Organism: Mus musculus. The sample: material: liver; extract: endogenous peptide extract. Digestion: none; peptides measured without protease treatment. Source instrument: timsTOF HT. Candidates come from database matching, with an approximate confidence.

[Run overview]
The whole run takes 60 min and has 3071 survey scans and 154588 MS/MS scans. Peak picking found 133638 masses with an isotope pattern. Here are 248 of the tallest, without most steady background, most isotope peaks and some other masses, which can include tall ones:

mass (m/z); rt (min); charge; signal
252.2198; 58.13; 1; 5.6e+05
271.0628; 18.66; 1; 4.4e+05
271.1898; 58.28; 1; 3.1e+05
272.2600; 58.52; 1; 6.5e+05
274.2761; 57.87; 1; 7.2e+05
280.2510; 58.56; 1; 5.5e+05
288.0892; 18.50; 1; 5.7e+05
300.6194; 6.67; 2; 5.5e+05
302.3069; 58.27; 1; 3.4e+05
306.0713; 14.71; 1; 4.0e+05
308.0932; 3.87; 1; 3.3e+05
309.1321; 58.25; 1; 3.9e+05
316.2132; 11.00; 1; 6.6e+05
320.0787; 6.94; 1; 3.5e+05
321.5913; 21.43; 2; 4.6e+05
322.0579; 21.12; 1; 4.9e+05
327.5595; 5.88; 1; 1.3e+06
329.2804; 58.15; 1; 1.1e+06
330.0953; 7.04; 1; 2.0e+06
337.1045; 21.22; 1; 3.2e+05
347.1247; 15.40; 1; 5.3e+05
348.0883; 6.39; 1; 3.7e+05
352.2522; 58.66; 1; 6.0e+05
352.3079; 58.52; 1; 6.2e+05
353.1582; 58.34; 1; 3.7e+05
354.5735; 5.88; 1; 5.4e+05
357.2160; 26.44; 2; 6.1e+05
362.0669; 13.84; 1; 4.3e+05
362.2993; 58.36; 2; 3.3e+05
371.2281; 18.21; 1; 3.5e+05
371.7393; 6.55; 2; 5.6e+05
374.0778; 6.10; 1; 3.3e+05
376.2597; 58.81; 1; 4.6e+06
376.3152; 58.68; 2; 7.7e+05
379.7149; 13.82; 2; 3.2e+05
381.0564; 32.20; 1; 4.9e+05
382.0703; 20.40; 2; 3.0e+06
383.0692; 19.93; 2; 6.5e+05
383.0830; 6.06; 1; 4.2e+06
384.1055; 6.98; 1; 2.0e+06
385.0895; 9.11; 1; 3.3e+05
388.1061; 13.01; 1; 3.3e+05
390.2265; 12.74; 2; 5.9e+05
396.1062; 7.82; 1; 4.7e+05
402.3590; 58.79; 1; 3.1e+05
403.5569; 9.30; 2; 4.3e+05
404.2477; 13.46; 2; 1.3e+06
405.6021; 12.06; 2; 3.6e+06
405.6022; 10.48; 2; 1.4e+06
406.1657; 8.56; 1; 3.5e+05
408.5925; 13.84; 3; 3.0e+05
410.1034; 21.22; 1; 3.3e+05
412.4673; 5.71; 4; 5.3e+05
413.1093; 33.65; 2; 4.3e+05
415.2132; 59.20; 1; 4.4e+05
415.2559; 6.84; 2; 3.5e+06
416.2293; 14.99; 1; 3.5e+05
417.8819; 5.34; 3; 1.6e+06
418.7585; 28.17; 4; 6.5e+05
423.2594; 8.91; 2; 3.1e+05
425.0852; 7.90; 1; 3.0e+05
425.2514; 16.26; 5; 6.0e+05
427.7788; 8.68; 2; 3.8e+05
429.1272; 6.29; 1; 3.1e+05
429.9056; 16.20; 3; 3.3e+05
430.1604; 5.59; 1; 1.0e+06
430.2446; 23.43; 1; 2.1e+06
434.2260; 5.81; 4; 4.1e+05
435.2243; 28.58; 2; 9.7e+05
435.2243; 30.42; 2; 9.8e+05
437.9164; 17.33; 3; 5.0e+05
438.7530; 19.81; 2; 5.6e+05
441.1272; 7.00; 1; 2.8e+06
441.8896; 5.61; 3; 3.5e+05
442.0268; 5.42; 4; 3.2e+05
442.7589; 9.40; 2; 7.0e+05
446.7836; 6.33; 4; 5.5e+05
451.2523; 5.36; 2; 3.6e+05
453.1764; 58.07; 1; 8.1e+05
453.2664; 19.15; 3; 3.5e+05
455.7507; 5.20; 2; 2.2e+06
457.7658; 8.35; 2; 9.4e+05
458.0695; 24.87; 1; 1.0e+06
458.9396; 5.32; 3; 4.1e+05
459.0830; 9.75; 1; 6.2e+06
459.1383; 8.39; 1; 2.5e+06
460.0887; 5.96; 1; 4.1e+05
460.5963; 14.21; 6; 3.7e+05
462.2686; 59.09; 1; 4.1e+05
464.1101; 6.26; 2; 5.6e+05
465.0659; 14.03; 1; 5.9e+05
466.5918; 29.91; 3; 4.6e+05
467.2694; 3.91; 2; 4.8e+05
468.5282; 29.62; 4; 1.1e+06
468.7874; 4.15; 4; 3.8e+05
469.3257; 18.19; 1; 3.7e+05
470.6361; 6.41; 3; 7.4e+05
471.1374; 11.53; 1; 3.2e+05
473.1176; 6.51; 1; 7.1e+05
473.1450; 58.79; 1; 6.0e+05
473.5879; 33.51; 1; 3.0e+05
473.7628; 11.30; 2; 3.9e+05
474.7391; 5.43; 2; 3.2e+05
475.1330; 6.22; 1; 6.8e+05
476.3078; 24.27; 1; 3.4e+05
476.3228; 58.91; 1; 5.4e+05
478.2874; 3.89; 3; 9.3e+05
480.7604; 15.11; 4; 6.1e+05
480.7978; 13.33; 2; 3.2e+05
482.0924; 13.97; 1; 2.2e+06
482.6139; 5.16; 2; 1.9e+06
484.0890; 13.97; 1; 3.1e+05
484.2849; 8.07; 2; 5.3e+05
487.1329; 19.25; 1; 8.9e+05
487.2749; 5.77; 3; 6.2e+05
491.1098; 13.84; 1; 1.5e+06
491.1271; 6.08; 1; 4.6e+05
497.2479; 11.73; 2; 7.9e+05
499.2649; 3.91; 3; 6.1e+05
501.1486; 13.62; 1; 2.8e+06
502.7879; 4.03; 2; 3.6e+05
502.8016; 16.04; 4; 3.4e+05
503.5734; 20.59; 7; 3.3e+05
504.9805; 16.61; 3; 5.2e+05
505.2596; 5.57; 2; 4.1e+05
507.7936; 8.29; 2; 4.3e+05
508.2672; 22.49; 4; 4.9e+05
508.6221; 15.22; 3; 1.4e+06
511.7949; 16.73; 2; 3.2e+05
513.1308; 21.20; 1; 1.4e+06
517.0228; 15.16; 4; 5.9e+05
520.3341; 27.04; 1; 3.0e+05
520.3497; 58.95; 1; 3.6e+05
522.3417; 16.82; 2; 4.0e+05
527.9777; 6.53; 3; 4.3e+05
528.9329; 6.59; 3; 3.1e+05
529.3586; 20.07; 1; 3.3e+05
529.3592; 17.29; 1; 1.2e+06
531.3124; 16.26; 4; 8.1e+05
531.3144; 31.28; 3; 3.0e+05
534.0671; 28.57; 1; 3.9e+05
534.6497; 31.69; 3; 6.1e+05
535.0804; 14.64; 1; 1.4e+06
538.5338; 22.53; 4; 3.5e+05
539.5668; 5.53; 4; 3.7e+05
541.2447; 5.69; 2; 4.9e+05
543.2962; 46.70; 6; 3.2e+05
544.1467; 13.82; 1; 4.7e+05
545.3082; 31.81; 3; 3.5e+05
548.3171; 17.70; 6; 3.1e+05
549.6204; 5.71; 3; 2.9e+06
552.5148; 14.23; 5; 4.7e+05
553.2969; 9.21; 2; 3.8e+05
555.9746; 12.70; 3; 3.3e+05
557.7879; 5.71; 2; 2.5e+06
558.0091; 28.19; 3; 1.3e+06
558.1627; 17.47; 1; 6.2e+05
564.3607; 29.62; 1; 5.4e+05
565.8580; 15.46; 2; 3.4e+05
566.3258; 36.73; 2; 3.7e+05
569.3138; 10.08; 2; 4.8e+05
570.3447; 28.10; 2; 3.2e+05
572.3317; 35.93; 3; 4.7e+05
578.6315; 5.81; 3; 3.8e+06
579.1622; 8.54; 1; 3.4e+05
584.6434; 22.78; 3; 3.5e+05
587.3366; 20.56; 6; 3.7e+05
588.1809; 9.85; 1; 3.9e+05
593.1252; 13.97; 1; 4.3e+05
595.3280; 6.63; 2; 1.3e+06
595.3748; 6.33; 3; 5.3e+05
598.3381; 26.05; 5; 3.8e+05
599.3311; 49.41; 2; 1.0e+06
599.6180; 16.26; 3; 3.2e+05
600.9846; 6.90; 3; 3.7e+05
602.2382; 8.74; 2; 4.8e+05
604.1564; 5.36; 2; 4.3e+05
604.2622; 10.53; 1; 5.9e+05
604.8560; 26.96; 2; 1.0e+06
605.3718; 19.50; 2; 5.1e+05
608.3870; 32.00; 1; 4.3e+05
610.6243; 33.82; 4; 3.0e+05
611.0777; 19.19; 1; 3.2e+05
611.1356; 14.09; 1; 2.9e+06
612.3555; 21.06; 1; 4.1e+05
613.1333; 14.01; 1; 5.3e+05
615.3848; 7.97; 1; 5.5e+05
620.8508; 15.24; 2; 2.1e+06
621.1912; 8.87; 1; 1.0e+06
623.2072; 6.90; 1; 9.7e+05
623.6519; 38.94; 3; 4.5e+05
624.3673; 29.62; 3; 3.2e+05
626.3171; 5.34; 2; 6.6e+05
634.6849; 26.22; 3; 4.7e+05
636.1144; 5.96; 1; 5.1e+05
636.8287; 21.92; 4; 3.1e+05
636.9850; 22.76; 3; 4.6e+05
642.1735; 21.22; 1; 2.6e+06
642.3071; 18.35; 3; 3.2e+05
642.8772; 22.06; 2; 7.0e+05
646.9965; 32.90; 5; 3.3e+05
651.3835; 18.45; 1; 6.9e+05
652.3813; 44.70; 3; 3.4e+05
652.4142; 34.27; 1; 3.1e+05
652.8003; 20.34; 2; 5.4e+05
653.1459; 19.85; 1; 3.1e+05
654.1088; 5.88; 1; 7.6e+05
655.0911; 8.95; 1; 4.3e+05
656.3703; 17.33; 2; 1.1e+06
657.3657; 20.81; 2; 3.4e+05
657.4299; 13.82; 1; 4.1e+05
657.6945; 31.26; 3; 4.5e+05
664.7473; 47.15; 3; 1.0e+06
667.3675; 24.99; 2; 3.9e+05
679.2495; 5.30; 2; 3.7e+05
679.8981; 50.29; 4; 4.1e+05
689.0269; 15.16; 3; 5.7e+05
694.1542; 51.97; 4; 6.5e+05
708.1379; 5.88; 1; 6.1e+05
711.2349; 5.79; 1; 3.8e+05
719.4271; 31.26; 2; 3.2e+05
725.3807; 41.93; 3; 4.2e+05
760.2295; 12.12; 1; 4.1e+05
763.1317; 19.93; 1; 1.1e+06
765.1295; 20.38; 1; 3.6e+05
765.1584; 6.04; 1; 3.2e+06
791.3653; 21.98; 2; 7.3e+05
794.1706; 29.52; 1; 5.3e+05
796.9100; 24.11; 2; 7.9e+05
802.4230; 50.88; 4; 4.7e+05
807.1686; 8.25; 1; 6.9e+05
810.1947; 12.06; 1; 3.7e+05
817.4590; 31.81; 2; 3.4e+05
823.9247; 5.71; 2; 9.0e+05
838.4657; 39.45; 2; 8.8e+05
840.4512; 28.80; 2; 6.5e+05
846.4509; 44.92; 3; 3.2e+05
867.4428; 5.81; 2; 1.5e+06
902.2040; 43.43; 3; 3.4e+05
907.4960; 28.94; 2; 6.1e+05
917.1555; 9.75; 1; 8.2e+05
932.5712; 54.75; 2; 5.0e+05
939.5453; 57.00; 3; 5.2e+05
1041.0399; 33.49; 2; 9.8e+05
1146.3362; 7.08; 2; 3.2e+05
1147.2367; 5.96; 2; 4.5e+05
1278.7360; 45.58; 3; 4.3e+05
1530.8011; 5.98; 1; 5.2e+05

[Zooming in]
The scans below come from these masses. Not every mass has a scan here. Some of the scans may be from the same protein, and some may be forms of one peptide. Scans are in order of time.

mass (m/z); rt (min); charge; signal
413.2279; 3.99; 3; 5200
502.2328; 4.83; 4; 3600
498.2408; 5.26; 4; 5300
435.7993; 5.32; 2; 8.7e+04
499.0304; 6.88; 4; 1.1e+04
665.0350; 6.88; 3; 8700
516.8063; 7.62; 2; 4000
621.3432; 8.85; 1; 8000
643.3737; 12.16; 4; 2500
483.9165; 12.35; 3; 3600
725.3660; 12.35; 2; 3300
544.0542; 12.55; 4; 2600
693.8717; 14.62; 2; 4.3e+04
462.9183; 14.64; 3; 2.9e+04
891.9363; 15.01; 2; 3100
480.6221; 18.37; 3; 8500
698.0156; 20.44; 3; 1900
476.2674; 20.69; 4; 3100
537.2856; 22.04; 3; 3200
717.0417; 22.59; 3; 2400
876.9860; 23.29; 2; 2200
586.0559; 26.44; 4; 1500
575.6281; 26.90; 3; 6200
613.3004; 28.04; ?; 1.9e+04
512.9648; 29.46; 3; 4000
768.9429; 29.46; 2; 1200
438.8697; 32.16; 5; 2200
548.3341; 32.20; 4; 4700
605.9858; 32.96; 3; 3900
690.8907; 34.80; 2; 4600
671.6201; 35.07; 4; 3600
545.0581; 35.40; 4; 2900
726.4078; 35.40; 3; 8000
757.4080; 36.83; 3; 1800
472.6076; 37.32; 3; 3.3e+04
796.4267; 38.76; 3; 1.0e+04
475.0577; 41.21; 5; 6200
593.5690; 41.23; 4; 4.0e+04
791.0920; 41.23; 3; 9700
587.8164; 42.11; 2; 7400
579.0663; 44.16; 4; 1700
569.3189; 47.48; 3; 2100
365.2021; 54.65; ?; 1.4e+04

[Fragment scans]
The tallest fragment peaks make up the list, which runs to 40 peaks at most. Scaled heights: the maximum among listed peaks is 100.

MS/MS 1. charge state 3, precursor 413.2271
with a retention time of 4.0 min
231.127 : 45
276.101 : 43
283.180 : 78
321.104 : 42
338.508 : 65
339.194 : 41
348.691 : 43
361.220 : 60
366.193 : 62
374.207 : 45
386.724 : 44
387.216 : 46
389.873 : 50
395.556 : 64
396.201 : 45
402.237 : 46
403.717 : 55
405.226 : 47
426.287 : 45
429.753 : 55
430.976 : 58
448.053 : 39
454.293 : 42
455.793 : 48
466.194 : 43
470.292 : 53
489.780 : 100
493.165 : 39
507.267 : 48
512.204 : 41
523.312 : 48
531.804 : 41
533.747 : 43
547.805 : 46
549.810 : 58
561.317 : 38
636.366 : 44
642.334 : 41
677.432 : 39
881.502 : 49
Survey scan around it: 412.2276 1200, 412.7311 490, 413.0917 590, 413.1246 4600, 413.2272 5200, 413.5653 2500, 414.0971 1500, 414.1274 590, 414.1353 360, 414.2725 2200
Peptide: GTTPGKGGQKHLG [very likely]
Protein: Succinate--CoA ligase [ADP/GDP-forming] subunit alpha, mitochondrial (Suclg1, Q9WUM5)
Ion assignments:
y7++: 348.691
y9: 881.502
y10++: 489.780

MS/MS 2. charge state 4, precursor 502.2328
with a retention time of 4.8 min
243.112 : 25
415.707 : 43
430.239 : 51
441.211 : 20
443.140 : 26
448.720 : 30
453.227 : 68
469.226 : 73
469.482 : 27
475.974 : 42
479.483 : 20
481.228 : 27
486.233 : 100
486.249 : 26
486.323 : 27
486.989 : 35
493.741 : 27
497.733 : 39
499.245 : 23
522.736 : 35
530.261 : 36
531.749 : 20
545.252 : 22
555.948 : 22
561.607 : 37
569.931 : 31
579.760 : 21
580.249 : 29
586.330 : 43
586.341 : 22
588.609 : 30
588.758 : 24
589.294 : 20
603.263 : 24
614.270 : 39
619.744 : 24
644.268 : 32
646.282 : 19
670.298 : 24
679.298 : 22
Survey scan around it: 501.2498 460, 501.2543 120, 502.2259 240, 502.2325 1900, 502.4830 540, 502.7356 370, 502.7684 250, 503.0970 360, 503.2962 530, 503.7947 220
Peptide: ARETKEDDTAGTRM[Oxidation]QGHS [toss-up]
Protein: Dihydropyrimidinase (Dpys, Q9EQF5), if the peptide is right
Ion assignments:
y2: 243.112
y11++: 588.758
y12++: 646.282
b5: 586.330
b7++: 415.707
b16+++: 588.609
y10-NH3++: 522.736
y11-H2O++: 579.760
y11-NH3++: 580.249
b4-NH3: 441.211
precursor-CH4SO++++: 486.233
precursor-H2O++++: 497.733

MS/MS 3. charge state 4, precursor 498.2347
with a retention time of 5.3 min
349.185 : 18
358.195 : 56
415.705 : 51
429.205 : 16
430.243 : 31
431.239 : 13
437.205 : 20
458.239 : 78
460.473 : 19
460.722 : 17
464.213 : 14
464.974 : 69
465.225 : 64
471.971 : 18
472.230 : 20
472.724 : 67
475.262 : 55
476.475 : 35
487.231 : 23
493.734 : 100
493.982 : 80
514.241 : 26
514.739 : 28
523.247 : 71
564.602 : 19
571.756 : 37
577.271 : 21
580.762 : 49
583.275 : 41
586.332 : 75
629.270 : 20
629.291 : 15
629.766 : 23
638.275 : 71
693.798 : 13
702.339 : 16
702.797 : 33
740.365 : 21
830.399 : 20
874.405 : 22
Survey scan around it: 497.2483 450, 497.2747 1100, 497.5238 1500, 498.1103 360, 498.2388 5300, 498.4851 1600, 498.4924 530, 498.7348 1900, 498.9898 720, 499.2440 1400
Peptide: ARETKEDDTAGTRMQGHS [very likely]
Protein: Dihydropyrimidinase (Dpys, Q9EQF5)
Ion assignments:
y8++: 437.205
y9++: 472.724
y10++: 523.247
y11++: 580.762
y12++: 638.275
y13++: 702.797
b4: 458.239
b5: 586.332
b6++: 358.195
b7: 830.399
b7++: 415.705
b16++: 874.405
b16+++: 583.275
y10-H2O++: 514.241
y11-H2O++: 571.756
y12-H2O++: 629.270
y12-NH3++: 629.766
y13-H2O++: 693.798
b6-H2O++: 349.185
b8-H2O++: 464.213
b9-H2O++: 514.739
b12-H2O++: 629.291
a4: 430.243
precursor-H2O++++: 493.734
precursor-NH3++++: 493.982

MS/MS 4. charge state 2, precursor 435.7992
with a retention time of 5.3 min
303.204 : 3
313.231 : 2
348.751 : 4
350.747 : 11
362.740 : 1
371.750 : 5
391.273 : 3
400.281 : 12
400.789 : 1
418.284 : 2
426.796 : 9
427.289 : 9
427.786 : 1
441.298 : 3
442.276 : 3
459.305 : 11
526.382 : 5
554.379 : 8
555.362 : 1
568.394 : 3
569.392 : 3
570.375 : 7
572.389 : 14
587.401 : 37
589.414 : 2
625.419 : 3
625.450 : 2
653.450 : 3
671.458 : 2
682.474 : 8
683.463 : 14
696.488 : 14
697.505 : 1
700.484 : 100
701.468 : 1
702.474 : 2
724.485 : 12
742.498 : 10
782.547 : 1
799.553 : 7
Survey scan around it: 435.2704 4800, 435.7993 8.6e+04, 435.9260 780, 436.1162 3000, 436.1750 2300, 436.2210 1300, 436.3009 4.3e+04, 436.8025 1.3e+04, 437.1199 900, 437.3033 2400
Peptide: AVLKRGVK [near certain]
Protein: Fatty acid synthase (Fasn, P19096)
Ion assignments:
y3: 303.204
y4: 459.305
y5: 587.401
y6: 700.484
y6++: 350.747
y7: 799.553
y7++: 400.281
b5: 568.394
b6: 625.419
b7: 724.485
y4-H2O: 441.298
y4-NH3: 442.276
y5-NH3: 570.375
y6-NH3: 683.463
a7: 696.488
precursor-H2O++: 426.796
precursor-NH3++: 427.289

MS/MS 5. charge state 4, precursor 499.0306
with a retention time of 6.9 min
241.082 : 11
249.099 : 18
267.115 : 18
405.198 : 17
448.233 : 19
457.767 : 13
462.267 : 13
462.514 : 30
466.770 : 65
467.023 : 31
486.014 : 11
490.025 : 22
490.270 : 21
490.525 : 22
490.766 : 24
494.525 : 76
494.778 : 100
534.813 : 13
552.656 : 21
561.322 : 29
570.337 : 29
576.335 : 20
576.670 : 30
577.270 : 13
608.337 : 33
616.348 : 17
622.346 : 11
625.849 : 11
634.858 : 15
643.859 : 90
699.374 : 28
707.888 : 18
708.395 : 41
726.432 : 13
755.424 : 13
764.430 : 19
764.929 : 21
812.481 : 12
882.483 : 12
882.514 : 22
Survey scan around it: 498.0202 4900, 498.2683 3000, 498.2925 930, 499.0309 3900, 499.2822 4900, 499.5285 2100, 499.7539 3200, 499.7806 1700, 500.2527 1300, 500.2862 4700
Peptide: EHAKLQASVRGPSVKKEE [very likely]
Protein: B-cell receptor-associated protein 31 (Bcap31, Q61335)
Ion assignments:
y3: 405.198
y11++: 608.337
y12++: 643.859
y13++: 707.888
y14++: 764.430
y15+++: 552.656
y16+++: 576.335
y17++++: 466.770
y12-H2O++: 634.858
y13-NH3++: 699.374
y14-H2O++: 755.424
b2-H2O: 249.099
b4-H2O: 448.233
b5-H2O: 561.322
precursor-H2O++++: 494.525
y17++++ isotope: 467.023
precursor-H2O++++ isotope: 494.778
y16+++ isotope: 576.670
y14++ isotope: 764.929

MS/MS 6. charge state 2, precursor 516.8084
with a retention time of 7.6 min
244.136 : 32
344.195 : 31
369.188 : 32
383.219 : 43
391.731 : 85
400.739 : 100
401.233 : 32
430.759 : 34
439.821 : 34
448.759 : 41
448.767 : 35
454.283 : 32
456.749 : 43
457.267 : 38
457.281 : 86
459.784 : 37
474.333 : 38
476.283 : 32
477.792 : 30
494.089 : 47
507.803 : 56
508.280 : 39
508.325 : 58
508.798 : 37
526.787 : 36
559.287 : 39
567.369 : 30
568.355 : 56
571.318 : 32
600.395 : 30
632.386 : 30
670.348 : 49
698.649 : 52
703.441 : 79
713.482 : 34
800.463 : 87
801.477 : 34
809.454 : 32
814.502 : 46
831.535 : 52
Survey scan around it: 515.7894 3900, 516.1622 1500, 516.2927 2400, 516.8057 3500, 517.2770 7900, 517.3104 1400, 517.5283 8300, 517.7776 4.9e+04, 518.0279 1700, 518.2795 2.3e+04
Peptide: NSKQTKLLT [near certain]
Protein: AP-3 complex subunit beta-1 (Ap3b1, Q9Z1T1) (or a close relative)
Ion assignments:
y4: 474.333
y6: 703.441
y7: 831.535
y8++: 459.784
b5: 559.287
b6++: 344.195
b7: 800.463
b7++: 400.739
b8++: 457.281
y7-NH3: 814.502
b6-NH3: 670.348
b7-H2O++: 391.731
b8-NH3++: 448.767
precursor-H2O++: 507.803

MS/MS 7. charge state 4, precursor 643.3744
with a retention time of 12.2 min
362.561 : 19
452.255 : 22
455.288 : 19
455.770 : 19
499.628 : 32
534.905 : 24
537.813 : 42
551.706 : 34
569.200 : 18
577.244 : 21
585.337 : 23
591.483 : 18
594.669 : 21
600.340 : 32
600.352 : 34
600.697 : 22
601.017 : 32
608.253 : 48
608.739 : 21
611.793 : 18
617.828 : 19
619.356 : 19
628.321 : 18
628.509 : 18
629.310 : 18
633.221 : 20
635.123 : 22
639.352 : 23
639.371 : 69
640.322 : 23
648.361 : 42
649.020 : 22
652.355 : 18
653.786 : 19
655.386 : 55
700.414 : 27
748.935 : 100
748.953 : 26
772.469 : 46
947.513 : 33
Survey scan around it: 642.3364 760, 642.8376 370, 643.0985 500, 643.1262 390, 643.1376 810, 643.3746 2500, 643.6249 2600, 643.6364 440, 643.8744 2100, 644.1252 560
Peptide: KLRAADQYKPKAKYHGNVTLLR [toss-up]
Protein: Fatty acid synthase (Fasn, P19096), if the peptide is right
Ion assignments:
y7: 772.469
y12++: 700.414
y13++: 748.935
y13+++: 499.628
y16+++: 639.371
b6: 655.386
b9++: 537.813
b15+++: 600.340
b16+++: 619.356

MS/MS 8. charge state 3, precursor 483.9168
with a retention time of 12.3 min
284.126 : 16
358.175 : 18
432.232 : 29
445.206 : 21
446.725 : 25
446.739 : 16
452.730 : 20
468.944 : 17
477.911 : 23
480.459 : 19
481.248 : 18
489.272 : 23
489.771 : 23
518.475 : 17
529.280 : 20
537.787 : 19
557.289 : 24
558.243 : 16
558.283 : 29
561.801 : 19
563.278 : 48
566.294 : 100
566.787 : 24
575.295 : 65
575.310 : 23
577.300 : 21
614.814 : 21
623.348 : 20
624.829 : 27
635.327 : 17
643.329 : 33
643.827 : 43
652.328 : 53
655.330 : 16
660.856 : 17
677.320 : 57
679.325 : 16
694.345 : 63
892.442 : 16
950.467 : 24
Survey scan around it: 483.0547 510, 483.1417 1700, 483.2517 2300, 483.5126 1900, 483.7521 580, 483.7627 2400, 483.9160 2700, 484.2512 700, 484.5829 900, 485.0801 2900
Peptide: RQFMNKSLSGPGQ [near certain]
Protein: Actin-related protein 2/3 complex subunit 3 (Arpc3, Q9JM76)
Ion assignments:
y4: 358.175
y5: 445.206
y6: 558.283
b3: 432.232
b4: 563.278
b5: 677.320
b7: 892.442
b7++: 446.725
b10++: 575.295
b12++: 652.328
y3-NH3: 284.126
b9-H2O++: 537.787
b10-H2O++: 566.294
b10-NH3++: 566.787
b11-H2O++: 614.814
b12-H2O++: 643.329
b12-NH3++: 643.827
precursor-H2O+++: 477.911

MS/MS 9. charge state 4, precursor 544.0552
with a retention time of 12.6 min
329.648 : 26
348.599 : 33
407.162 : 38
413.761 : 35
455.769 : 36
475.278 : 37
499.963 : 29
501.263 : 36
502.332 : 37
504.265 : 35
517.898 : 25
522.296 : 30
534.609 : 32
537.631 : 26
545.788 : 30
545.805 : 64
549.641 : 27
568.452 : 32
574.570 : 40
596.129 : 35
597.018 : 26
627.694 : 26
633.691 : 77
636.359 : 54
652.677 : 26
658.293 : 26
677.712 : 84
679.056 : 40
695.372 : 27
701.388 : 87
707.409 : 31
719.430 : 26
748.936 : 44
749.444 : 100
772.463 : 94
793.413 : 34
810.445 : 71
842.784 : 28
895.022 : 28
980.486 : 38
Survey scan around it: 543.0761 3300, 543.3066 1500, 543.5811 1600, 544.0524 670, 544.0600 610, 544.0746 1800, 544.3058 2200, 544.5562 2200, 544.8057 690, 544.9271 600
Peptide: AADQYKPKAKYHGNVTLLR [very likely]
Protein: Fatty acid synthase (Fasn, P19096)
Ion assignments:
y4: 502.332
y7: 772.463
y11++: 636.359
y13++: 748.936
y17+++: 677.712
y18+++: 701.388

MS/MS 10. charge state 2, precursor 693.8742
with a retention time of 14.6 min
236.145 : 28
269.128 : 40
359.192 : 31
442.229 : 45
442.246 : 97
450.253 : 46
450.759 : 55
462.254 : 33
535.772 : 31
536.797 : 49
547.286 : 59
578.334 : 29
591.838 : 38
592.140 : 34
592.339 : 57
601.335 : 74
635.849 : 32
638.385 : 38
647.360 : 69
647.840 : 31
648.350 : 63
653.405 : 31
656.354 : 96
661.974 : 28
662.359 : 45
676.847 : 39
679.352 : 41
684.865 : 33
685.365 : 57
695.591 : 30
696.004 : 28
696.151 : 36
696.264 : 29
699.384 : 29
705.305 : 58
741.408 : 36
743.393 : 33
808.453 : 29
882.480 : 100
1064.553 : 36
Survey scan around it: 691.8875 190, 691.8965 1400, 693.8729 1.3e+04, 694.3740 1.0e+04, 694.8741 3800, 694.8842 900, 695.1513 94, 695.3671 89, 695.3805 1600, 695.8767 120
Peptide: SSLAEPRVSVREG [very likely]
Protein: Fatty acid synthase (Fasn, P19096)
Ion assignments:
y5: 547.286
y8++: 450.253
b4: 359.192
b11++: 591.838
b12++: 656.354
y4-H2O: 442.246
y8-NH3: 882.480
b12-H2O++: 647.360
b12-NH3++: 647.840
precursor-H2O++: 684.865
precursor-NH3++: 685.365

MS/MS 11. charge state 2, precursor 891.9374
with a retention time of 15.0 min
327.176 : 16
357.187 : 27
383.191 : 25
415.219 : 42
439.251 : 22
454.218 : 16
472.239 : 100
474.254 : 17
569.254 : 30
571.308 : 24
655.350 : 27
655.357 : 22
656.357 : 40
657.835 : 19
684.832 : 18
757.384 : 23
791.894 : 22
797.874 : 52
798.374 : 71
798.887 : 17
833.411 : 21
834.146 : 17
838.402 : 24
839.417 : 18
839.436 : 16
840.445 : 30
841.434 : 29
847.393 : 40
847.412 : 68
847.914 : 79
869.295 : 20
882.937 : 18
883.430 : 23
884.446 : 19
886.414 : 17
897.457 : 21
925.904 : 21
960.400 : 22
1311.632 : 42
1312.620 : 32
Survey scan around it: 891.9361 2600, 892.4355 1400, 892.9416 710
Peptide: EARVAQGQGEGEVGPEVA [near certain]
Protein: NADH dehydrogenase [ubiquinone] 1 beta subcomplex subunit 7 (Ndufb7, Q9CR61)
Ion assignments:
y4: 415.219
y5: 472.239
y6: 571.308
y8: 757.384
y9: 886.414
y16++: 791.894
b3: 357.187
b6: 655.350
b8: 840.445
b9: 897.457
b13: 1311.632
b14++: 684.832
b16++: 797.874
b17++: 847.412
b17-H2O++: 838.402
precursor-H2O++: 882.937
precursor-NH3++: 883.430
internal EVGP: 383.191
b16++ isotope: 798.374
b17++ isotope: 847.914

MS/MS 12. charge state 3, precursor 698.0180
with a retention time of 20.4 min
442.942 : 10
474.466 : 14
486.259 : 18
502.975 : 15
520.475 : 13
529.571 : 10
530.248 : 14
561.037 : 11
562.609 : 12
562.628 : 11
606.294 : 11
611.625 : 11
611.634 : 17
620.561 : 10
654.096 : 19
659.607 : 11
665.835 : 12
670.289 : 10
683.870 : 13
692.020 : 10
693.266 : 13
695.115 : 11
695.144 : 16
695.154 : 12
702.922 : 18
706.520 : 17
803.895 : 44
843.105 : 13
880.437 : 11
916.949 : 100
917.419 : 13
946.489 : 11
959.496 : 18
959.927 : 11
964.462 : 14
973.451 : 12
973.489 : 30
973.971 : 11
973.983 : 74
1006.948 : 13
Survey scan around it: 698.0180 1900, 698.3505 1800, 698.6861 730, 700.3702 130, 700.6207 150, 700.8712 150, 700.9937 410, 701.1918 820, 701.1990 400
Peptide: SNLSNTSHAPKLDPGSPELQ [toss-up]
Protein: Fatty acid synthase (Fasn, P19096), if the peptide is right
Ion assignments:
y4: 486.259
b16++: 803.895
b18++: 916.949
b19++: 973.489
y17-H2O++: 880.437
b19-H2O++: 964.462
precursor-H2O+++: 692.020

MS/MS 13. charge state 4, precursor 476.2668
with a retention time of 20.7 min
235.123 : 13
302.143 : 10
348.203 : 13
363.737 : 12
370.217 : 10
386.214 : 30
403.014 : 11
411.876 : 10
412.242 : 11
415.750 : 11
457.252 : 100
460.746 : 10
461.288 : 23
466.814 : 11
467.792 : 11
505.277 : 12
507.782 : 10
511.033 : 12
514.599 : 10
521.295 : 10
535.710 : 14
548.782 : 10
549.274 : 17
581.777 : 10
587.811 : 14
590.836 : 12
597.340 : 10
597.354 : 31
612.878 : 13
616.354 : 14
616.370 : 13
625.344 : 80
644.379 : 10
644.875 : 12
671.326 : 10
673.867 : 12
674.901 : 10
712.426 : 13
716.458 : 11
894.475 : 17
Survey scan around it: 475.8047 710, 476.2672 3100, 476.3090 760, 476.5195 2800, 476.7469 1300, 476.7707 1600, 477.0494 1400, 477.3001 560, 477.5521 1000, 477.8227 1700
Peptide: TRQAPAPTAHAALPHLLH [very likely]
Protein: Fatty acid synthase (Fasn, P19096)
Ion assignments:
y5: 616.354
y11++: 590.836
b3: 386.214
b4: 457.252
b6: 625.344
b9: 894.475
internal LPH: 348.203
internal LPHL: 461.288
internal PTAHAA: 549.274

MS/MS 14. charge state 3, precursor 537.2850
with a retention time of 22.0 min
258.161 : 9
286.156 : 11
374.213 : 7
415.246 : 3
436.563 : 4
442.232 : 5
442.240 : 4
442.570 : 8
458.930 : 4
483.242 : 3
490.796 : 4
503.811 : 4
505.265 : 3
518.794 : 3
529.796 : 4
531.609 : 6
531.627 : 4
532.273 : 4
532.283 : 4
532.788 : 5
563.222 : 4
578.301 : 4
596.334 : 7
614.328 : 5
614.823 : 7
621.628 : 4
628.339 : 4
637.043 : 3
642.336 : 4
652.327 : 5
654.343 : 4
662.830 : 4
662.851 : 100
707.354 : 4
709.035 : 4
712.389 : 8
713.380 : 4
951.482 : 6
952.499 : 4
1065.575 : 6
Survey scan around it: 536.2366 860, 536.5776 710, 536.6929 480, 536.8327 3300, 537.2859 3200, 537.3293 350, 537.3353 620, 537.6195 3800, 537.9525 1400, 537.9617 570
Peptide: WVPYINGKFKKDD [near certain]
Protein: Cytochrome b-c1 complex subunit 10 (Uqcr11, Q9CPX8)
Ion assignments:
y4: 505.265
y5: 652.327
y8: 951.482
y9++: 532.788
y10++: 614.328
y11++: 662.851
y11+++: 442.240
y12++: 712.389
b2: 286.156
y11-NH3++: 654.343
a2: 258.161
precursor-NH3+++: 531.609

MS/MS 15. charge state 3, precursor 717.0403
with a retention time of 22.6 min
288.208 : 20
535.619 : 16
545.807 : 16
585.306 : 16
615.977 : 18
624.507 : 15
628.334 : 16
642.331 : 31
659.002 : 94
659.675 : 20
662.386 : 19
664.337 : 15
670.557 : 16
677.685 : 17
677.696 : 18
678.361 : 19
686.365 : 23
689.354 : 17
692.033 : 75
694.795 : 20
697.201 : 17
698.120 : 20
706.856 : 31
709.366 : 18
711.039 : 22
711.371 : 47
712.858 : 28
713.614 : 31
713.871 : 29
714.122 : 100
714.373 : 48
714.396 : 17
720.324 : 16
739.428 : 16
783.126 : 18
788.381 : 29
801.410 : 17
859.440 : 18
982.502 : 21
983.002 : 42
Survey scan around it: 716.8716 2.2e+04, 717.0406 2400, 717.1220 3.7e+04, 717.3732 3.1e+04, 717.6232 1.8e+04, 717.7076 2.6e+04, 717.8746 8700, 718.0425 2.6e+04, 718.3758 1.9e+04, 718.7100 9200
Peptide: GKQGTFHSQQALEYGTKLVG [toss-up]
Protein: Succinate--CoA ligase [ADP/GDP-forming] subunit alpha, mitochondrial (Suclg1, Q9WUM5), if the peptide is right
Ion assignments:
y18++: 982.502
b12++: 642.331
b13++: 706.856
b14++: 788.381
precursor-H2O+++: 711.039
precursor-NH3+++: 711.371
y18++ isotope: 983.002

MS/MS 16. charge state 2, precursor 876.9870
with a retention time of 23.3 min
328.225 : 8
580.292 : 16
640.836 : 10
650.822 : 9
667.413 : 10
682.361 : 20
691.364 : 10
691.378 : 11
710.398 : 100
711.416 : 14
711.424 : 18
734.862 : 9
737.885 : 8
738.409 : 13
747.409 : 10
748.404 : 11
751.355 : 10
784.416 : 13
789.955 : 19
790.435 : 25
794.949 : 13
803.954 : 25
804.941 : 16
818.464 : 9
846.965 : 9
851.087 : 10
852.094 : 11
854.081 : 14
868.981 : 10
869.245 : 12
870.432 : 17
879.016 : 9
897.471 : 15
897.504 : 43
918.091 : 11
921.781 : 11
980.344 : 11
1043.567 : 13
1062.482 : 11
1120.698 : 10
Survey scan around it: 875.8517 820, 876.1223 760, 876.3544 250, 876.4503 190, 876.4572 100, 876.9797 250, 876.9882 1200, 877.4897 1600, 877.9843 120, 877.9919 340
Peptide: [Acetyl]-AQQRALPQSKETLLQ [very likely]
Protein: Mediator of RNA polymerase II transcription subunit 22 (Med22, Q62276)
Ion assignments:
y7: 818.464
y9: 1043.567
b6: 710.398
b13++: 747.409
b14++: 803.954
b5-NH3: 580.292
b12-NH3++: 682.361
b13-H2O++: 738.409
b14-H2O++: 794.949
internal TLL: 328.225

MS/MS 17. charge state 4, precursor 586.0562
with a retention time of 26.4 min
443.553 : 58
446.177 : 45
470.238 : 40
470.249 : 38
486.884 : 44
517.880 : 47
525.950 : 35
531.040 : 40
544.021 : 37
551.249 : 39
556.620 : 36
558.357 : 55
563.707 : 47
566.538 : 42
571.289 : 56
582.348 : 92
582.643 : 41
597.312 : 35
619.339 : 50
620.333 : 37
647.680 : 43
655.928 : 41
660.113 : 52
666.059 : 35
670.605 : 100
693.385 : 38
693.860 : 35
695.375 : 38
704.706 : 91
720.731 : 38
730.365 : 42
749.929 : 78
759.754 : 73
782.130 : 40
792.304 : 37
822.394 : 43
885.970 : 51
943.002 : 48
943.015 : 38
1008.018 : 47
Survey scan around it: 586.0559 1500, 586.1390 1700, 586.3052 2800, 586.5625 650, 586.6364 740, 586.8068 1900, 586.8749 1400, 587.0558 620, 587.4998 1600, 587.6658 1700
Peptide: TQPMLQLEYTATDRHPQALK [toss-up]
Protein: Fatty acid synthase (Fasn, P19096), if the peptide is right
Ion assignments:
y11++: 619.339
y15++: 885.970
y17++: 1008.018
y18+++: 704.706
b5: 571.289

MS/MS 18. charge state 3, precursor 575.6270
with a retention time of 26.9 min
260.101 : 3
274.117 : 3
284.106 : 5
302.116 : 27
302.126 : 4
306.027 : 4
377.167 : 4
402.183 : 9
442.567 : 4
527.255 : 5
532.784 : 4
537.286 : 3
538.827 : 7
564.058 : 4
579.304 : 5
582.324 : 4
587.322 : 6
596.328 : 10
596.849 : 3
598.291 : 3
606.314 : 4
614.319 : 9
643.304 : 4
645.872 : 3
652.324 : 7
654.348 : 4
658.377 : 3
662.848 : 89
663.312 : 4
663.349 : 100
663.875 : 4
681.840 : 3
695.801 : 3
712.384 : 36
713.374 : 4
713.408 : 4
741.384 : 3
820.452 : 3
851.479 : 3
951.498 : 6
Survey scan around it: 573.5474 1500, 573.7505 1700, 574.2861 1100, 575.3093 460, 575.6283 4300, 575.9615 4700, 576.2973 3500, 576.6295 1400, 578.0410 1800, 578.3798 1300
Relative to scan 14, this peptide measures about 115.03 Da heavier. The peaks in common include that scan's y5, y8, y9++, y10++, y11++ and y12++.
Peptide: DWVPYINGKFKKDD [near certain]
Protein: Cytochrome b-c1 complex subunit 10 (Uqcr11, Q9CPX8)
Ion assignments:
y3: 377.167
y5: 652.324
y8: 951.498
y9++: 532.784
y10++: 614.319
y11++: 662.848
y12++: 712.384
y13+++: 537.286
b2: 302.116
y11-NH3++: 654.348
b2-H2O: 284.106
a2: 274.117
y11++ isotope: 663.349

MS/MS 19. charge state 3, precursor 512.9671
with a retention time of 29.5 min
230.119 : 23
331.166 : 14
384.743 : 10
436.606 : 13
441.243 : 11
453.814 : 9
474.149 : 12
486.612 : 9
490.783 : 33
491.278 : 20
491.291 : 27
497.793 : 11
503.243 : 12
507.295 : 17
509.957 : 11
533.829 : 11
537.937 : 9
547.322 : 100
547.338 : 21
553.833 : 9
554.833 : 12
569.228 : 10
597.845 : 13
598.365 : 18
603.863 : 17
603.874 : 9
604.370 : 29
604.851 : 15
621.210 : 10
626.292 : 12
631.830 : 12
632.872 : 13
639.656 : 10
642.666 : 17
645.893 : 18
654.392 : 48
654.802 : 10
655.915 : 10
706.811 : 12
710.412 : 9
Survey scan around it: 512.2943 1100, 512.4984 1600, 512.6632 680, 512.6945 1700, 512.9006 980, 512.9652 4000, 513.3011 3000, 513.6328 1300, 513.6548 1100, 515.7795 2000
Peptide: RDKVVPVADIITPN [very likely]
Protein: Pyridoxal kinase (Pdxk, Q8K183)
Ion assignments:
y3: 331.166
b5: 598.365
b9++: 490.783
b10++: 547.322
b11++: 603.863
b12++: 654.392
precursor-NH3+++: 507.295

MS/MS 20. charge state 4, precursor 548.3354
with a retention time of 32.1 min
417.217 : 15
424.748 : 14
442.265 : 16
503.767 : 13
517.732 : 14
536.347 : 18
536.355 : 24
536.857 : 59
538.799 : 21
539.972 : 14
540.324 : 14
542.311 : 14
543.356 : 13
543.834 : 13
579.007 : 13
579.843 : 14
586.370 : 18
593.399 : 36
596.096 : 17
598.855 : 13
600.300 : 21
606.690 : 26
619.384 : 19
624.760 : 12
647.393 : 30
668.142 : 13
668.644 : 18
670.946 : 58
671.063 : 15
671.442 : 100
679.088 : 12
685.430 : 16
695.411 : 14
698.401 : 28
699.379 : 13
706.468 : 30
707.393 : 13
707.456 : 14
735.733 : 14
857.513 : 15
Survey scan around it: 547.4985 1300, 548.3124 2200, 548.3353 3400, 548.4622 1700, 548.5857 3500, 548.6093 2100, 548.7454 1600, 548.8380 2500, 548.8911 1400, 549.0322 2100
Peptide: HISPKSEAGVISKSLVRLLR [very likely]
Protein: AP-3 complex subunit beta-1 (Ap3b1, Q9Z1T1)
Ion assignments:
y9++: 536.355
y12++: 670.946
y13++: 706.468
y18+++: 647.393
b10++: 503.767
b4-H2O: 417.217
precursor-H2O++++: 543.834

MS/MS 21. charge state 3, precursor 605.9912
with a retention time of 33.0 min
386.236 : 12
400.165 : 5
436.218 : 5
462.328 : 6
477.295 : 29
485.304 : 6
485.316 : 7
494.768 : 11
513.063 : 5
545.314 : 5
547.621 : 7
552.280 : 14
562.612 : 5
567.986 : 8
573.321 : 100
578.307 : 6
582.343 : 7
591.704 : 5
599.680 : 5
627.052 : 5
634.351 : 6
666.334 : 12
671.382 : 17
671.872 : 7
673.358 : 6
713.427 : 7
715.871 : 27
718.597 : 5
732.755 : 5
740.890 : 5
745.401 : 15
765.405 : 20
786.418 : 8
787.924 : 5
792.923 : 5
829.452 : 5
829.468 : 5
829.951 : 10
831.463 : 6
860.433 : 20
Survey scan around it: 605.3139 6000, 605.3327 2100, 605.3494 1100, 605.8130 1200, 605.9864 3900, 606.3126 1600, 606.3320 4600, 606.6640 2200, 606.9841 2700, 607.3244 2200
Peptide: GTKVVLDDKDYFLFR [near certain]
Protein: 10 kDa heat shock protein, mitochondrial (Hspe1, Q64433)
Ion assignments:
y4: 582.343
y5: 745.401
y6: 860.433
y7++: 494.768
y8++: 552.280
y10++: 666.334
y11++: 715.871
y12++: 765.405
y13++: 829.452
b4: 386.236
b5: 485.304
b7: 713.427
y13++ isotope: 829.951

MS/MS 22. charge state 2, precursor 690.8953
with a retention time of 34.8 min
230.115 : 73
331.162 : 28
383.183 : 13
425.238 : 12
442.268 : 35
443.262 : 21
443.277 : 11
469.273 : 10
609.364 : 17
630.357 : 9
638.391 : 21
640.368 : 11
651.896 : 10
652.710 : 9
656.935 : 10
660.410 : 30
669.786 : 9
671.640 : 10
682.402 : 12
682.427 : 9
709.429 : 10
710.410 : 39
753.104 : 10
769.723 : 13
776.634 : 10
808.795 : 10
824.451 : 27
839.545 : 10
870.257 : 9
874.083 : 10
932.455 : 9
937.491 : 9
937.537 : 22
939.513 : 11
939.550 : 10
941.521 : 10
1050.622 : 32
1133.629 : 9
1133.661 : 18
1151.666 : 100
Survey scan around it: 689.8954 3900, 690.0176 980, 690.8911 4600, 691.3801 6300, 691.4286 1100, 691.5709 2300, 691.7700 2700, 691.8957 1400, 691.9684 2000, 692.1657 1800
Relative to scan 19, the neutral mass is about 156.10 Da lighter. Shared peaks include that scan's y3. Moved by the same mass, divided by the ion's charge: that scan's b5 to 442.268 (b4 here), b10++ to 469.273 (b9++ here).
Peptide: DKVVPVADIITPN [near certain]
Protein: Pyridoxal kinase (Pdxk, Q8K183)
Ion assignments:
y2: 230.115
y3: 331.162
y9: 939.513
b4: 442.268
b6: 638.391
b7: 709.429
b8: 824.451
b9: 937.537
b9++: 469.273
b10: 1050.622
b11: 1151.666
b4-NH3: 425.238
b11-H2O: 1133.661
internal PVADII: 609.364

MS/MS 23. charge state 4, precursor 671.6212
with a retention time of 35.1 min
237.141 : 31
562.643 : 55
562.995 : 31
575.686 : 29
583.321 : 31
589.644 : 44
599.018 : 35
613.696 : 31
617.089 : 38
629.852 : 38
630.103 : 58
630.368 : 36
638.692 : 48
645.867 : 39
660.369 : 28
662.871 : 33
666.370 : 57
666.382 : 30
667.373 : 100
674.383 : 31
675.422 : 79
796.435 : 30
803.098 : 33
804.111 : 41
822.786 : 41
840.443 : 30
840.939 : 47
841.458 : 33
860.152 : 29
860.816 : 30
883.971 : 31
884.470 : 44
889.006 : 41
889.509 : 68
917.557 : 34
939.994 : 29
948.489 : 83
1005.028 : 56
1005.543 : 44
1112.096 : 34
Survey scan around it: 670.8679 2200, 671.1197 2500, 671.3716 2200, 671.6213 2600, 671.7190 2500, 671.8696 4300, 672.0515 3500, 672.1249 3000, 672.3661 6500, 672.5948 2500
Peptide: APKPAPLLESPFKDRDRFQLGTLS [very likely]
Protein: AP-3 complex subunit beta-1 (Ap3b1, Q9Z1T1)
Ion assignments:
y14++: 840.443
y15++: 883.971
y15+++: 589.644
y16++: 948.489
y17++: 1005.028
y21+++: 796.435
b7: 675.422
b9: 917.557
b23+++: 860.152
y16-NH3++: 939.994
precursor-NH3++++: 667.373
y14++ isotope: 840.939
y15++ isotope: 884.470

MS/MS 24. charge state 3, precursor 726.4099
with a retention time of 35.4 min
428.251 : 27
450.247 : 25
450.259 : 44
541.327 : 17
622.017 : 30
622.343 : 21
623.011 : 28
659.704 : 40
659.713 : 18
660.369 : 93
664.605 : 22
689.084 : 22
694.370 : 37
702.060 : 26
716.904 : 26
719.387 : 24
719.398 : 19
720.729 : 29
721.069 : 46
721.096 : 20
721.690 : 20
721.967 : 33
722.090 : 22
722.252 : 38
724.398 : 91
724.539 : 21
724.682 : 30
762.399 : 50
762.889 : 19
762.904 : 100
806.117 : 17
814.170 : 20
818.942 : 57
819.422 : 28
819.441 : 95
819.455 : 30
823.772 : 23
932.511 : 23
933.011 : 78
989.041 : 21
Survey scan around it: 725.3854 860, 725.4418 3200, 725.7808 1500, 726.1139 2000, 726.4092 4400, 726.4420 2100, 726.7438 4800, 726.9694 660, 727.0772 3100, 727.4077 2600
Peptide: SIINIIHSSLAEPRVSVREG [very likely]
Protein: Fatty acid synthase (Fasn, P19096)
Ion assignments:
y8++: 450.259
y14++: 762.399
y15++: 818.942
y17++: 932.511
y18++: 989.041
y18+++: 659.704
b4: 428.251
b5: 541.327
precursor-NH3+++: 720.729
precursor-NH3+++ isotope: 721.069
y15++ isotope: 819.441

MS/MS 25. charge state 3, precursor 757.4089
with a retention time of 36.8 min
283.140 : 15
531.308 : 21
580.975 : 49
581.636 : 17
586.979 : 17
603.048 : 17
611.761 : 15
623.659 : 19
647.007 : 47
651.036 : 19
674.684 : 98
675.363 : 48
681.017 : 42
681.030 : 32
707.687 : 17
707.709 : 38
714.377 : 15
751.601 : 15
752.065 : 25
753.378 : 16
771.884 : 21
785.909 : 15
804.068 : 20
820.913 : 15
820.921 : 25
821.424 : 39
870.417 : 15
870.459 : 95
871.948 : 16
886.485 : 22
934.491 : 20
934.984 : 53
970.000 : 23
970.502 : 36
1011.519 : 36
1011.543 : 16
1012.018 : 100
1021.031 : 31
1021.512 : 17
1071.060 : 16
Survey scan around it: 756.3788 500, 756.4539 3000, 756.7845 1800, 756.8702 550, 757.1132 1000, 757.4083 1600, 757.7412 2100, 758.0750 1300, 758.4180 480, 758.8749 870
Peptide: MVQSKRDIEDPEIVVQATVL [toss-up]
Protein: Pyridoxal kinase (Pdxk, Q8K183), if the peptide is right
Ion assignments:
y5: 531.308
b14++: 820.921
b15++: 870.459
b16++: 934.491
b17++: 970.000
y18-H2O++: 1011.543
b18-H2O++: 1011.519
b18-NH3++: 1012.018
b14++ isotope: 821.424
b17++ isotope: 970.502

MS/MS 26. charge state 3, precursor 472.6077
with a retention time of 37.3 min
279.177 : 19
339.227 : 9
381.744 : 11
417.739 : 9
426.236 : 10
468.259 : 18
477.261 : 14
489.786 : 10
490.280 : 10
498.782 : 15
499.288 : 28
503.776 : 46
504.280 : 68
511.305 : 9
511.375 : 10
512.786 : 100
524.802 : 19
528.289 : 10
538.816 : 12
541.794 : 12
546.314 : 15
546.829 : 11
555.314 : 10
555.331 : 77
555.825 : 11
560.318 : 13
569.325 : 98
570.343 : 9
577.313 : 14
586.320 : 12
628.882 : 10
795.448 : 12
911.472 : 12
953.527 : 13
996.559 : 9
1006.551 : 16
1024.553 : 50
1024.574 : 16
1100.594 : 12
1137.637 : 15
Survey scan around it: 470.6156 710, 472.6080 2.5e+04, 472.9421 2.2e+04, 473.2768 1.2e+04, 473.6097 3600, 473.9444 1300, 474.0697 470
Peptide: LKRSFYGTALFL [very likely]
Protein: Fatty acid synthase (Fasn, P19096)
Ion assignments:
b6: 795.448
b8++: 477.261
b9: 1024.553
b9++: 512.786
b10: 1137.637
b10++: 569.325
b8-H2O++: 468.259
b9-H2O: 1006.551
b9-H2O++: 503.776
b10-H2O++: 560.318
a9: 996.559

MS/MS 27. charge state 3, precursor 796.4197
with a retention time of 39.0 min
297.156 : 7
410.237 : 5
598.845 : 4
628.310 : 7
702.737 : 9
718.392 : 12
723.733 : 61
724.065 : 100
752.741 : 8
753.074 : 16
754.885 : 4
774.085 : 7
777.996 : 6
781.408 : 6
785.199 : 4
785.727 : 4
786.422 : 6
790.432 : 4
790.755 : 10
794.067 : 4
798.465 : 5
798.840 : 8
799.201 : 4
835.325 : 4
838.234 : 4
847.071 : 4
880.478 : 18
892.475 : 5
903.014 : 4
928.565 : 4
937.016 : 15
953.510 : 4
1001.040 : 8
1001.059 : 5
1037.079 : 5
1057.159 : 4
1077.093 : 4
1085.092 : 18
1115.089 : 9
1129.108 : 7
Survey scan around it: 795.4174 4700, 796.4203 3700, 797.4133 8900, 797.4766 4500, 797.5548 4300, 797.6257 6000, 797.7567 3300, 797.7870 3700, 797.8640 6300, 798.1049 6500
Peptide: MSPAQLGTTIYKEFEKRKM[Oxidation]L [toss-up]
Protein: Succinate--CoA ligase [ADP/GDP-forming] subunit alpha, mitochondrial (Suclg1, Q9WUM5), if the peptide is right
Ion assignments:
y14++: 880.478
y15++: 937.016
y16++: 1001.040
y18++: 1085.092
y18+++: 723.733
y19+++: 752.741
b6: 628.310
precursor-NH3+++: 790.755
y18+++ isotope: 724.065
y19+++ isotope: 753.074

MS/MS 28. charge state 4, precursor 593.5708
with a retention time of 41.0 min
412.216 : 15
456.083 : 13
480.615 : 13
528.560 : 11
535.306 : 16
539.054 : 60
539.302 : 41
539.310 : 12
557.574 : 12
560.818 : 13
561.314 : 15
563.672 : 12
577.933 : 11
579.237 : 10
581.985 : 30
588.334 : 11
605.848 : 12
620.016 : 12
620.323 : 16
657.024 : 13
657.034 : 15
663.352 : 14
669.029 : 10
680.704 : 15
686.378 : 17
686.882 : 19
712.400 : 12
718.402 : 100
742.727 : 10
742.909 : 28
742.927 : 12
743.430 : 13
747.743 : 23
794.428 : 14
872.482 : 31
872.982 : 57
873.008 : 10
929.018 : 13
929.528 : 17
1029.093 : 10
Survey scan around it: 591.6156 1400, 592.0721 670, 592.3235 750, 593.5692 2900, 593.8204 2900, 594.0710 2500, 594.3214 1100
Peptide: MSPAQLGTTIYKEFEKRKML [very likely]
Protein: Succinate--CoA ligase [ADP/GDP-forming] subunit alpha, mitochondrial (Suclg1, Q9WUM5)
Ion assignments:
y10++: 686.378
y11++: 742.927
y14++: 872.482
y14+++: 581.985
y15++: 929.018
y18+++: 718.402
y18++++: 539.054
internal FEKR: 561.314
y18++++ isotope: 539.302
y10++ isotope: 686.882
y11++ isotope: 743.430
y14++ isotope: 872.982
y15++ isotope: 929.528

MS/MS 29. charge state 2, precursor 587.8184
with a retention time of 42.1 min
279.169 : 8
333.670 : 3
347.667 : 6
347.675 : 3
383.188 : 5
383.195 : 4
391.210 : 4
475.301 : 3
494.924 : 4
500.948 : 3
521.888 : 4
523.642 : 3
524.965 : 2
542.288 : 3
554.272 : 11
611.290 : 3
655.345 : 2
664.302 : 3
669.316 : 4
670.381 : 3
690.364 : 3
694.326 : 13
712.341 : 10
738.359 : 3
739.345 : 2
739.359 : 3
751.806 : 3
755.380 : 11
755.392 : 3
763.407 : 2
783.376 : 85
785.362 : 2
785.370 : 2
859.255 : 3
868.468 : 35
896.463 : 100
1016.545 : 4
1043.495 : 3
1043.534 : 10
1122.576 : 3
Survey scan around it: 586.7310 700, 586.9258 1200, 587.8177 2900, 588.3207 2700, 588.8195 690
Relative to scan 26, this peptide measures about 241.18 Da lighter. Moved by the same mass: scan 26's b6 to 554.272 (b4 here), b9 to 783.376 (b7 here), b10 to 896.463 (b8 here).
Peptide: RSFYGTALFL [near certain]
Protein: Fatty acid synthase (Fasn, P19096)
Ion assignments:
y2: 279.169
b3: 391.210
b4: 554.272
b5: 611.290
b6: 712.341
b7: 783.376
b8: 896.463
b9: 1043.534
b6-H2O: 694.326
b6-H2O++: 347.667
b7-H2O++: 383.188
a7: 755.380
a8: 868.468

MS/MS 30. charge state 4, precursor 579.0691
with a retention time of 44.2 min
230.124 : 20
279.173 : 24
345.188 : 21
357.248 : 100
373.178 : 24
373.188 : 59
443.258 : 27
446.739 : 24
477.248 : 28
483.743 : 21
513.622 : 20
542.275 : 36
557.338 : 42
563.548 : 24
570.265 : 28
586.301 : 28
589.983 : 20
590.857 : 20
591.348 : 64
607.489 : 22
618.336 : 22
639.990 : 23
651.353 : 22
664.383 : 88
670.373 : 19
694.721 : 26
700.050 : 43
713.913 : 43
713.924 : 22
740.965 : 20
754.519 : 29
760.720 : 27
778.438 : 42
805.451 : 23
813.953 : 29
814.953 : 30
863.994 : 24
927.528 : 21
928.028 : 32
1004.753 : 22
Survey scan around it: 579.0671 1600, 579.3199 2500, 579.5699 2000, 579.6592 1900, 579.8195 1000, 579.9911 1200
Peptide: SQPFQVAEVFTGHMGKLVPLK [very likely]
Protein: ATP synthase F(1) complex catalytic subunit beta, mitochondrial (Atp5f1b, P56480)
Ion assignments:
y3: 357.248
y7: 754.519
y11++: 590.857
y12++: 664.383
y12+++: 443.258
y13++: 713.913
y14++: 778.438
y15++: 813.953
y17++: 927.528
y19+++: 700.050
y15-NH3++: 805.451
b5-H2O: 570.265
internal QPF: 373.188
y17++ isotope: 928.028

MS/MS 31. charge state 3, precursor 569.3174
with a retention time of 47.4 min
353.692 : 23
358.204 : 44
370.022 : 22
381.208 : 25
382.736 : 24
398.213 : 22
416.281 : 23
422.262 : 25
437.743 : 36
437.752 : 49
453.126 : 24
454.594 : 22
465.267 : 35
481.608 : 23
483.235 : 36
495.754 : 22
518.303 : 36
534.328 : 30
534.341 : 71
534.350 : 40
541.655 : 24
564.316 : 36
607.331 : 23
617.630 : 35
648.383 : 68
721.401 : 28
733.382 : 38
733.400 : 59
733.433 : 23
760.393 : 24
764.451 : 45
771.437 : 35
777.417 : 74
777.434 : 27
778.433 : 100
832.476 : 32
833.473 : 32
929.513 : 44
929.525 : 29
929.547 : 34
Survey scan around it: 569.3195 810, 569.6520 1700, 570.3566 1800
Peptide: GIHLINEPVIFHAVF [very likely]
Protein: Alpha-tocopherol transfer protein (Ttpa, Q8BWP5)
Ion assignments:
y6: 733.400
y7: 832.476
y8: 929.525
y8++: 465.267
b5: 534.341
b6: 648.383
b8++: 437.743
b13++: 721.401
b7-NH3: 760.393
y7 isotope: 833.473

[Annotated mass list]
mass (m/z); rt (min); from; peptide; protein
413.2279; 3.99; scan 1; GTTPGKGGQKHLG; Suclg1
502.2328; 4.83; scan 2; ARETKEDDTAGTRM[Oxidation]QGHS (uncertain); Dpys, if the peptide is right
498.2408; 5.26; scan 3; ARETKEDDTAGTRMQGHS; Dpys
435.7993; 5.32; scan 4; AVLKRGVK; Fasn
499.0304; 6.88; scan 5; EHAKLQASVRGPSVKKEE; Bcap31
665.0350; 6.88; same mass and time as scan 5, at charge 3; EHAKLQASVRGPSVKKEE; Bcap31
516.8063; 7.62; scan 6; NSKQTKLLT; Ap3b1 (or a close relative)
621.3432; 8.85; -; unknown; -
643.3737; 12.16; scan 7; KLRAADQYKPKAKYHGNVTLLR (uncertain); Fasn, if the peptide is right
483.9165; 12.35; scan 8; RQFMNKSLSGPGQ; Arpc3
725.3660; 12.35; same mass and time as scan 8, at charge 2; RQFMNKSLSGPGQ; Arpc3
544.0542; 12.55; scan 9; AADQYKPKAKYHGNVTLLR; Fasn
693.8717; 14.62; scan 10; SSLAEPRVSVREG; Fasn
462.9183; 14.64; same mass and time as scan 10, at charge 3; SSLAEPRVSVREG; Fasn
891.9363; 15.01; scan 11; EARVAQGQGEGEVGPEVA; Ndufb7
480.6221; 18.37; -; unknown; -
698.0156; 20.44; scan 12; SNLSNTSHAPKLDPGSPELQ (uncertain); Fasn, if the peptide is right
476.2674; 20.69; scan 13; TRQAPAPTAHAALPHLLH; Fasn
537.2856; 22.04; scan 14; WVPYINGKFKKDD; Uqcr11
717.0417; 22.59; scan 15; GKQGTFHSQQALEYGTKLVG (uncertain); Suclg1, if the peptide is right
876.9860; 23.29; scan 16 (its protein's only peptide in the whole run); [Acetyl]-AQQRALPQSKETLLQ; Med22 (rests on one peptide)
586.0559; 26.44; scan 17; TQPMLQLEYTATDRHPQALK (uncertain); Fasn, if the peptide is right
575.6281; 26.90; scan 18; DWVPYINGKFKKDD; Uqcr11
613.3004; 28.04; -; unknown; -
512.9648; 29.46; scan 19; RDKVVPVADIITPN; Pdxk
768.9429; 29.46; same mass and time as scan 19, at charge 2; RDKVVPVADIITPN; Pdxk
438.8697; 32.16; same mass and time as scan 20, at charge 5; HISPKSEAGVISKSLVRLLR; Ap3b1
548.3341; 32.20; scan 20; HISPKSEAGVISKSLVRLLR; Ap3b1
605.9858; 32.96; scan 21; GTKVVLDDKDYFLFR; Hspe1
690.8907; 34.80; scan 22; DKVVPVADIITPN; Pdxk
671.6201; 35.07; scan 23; APKPAPLLESPFKDRDRFQLGTLS; Ap3b1
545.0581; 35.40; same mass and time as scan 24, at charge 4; SIINIIHSSLAEPRVSVREG; Fasn
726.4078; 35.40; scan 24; SIINIIHSSLAEPRVSVREG; Fasn
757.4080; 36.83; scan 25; MVQSKRDIEDPEIVVQATVL (uncertain); Pdxk, if the peptide is right
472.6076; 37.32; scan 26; LKRSFYGTALFL; Fasn
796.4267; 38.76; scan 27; MSPAQLGTTIYKEFEKRKM[Oxidation]L (uncertain); Suclg1, if the peptide is right
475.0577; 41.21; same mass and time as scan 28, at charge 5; MSPAQLGTTIYKEFEKRKML; Suclg1
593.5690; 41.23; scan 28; MSPAQLGTTIYKEFEKRKML; Suclg1
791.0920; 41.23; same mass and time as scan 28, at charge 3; MSPAQLGTTIYKEFEKRKML; Suclg1
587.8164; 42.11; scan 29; RSFYGTALFL; Fasn
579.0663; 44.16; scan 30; SQPFQVAEVFTGHMGKLVPLK; Atp5f1b
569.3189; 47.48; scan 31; GIHLINEPVIFHAVF; Ttpa
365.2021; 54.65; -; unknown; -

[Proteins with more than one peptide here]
- Scans 1 and 28: 2 peptides of Succinate--CoA ligase [ADP/GDP-forming] subunit alpha, mitochondrial (Suclg1, Q9WUM5). These scans cover residues 85-97 and 327-346 of its 346 residues. Scans 15 and 27 may belong here too.
- Scans 4, 9, 10, 13, 24, 26 and 29: 7 peptides of Fatty acid synthase (Fasn, P19096). These scans cover residues 408-425, 769-776, 1385-1396, 2422-2440 and 2485-2504 of its 2504 residues. Scans 7, 12 and 17 may belong here too.
- Scans 6, 20 and 23: 3 peptides of AP-3 complex subunit beta-1 (Ap3b1, Q9Z1T1). These scans cover residues 326-345, 548-556 and 601-624 of its 1105 residues. 1 of the peptides could also come from a close relative.
- Scans 14 and 18: 2 peptides of Cytochrome b-c1 complex subunit 10 (Uqcr11, Q9CPX8). These scans cover residues 43-56 of its 56 residues.
- Scans 19 and 22: 2 peptides of Pyridoxal kinase (Pdxk, Q8K183). These scans cover residues 137-150 of its 312 residues. Scan 25 may belong here too.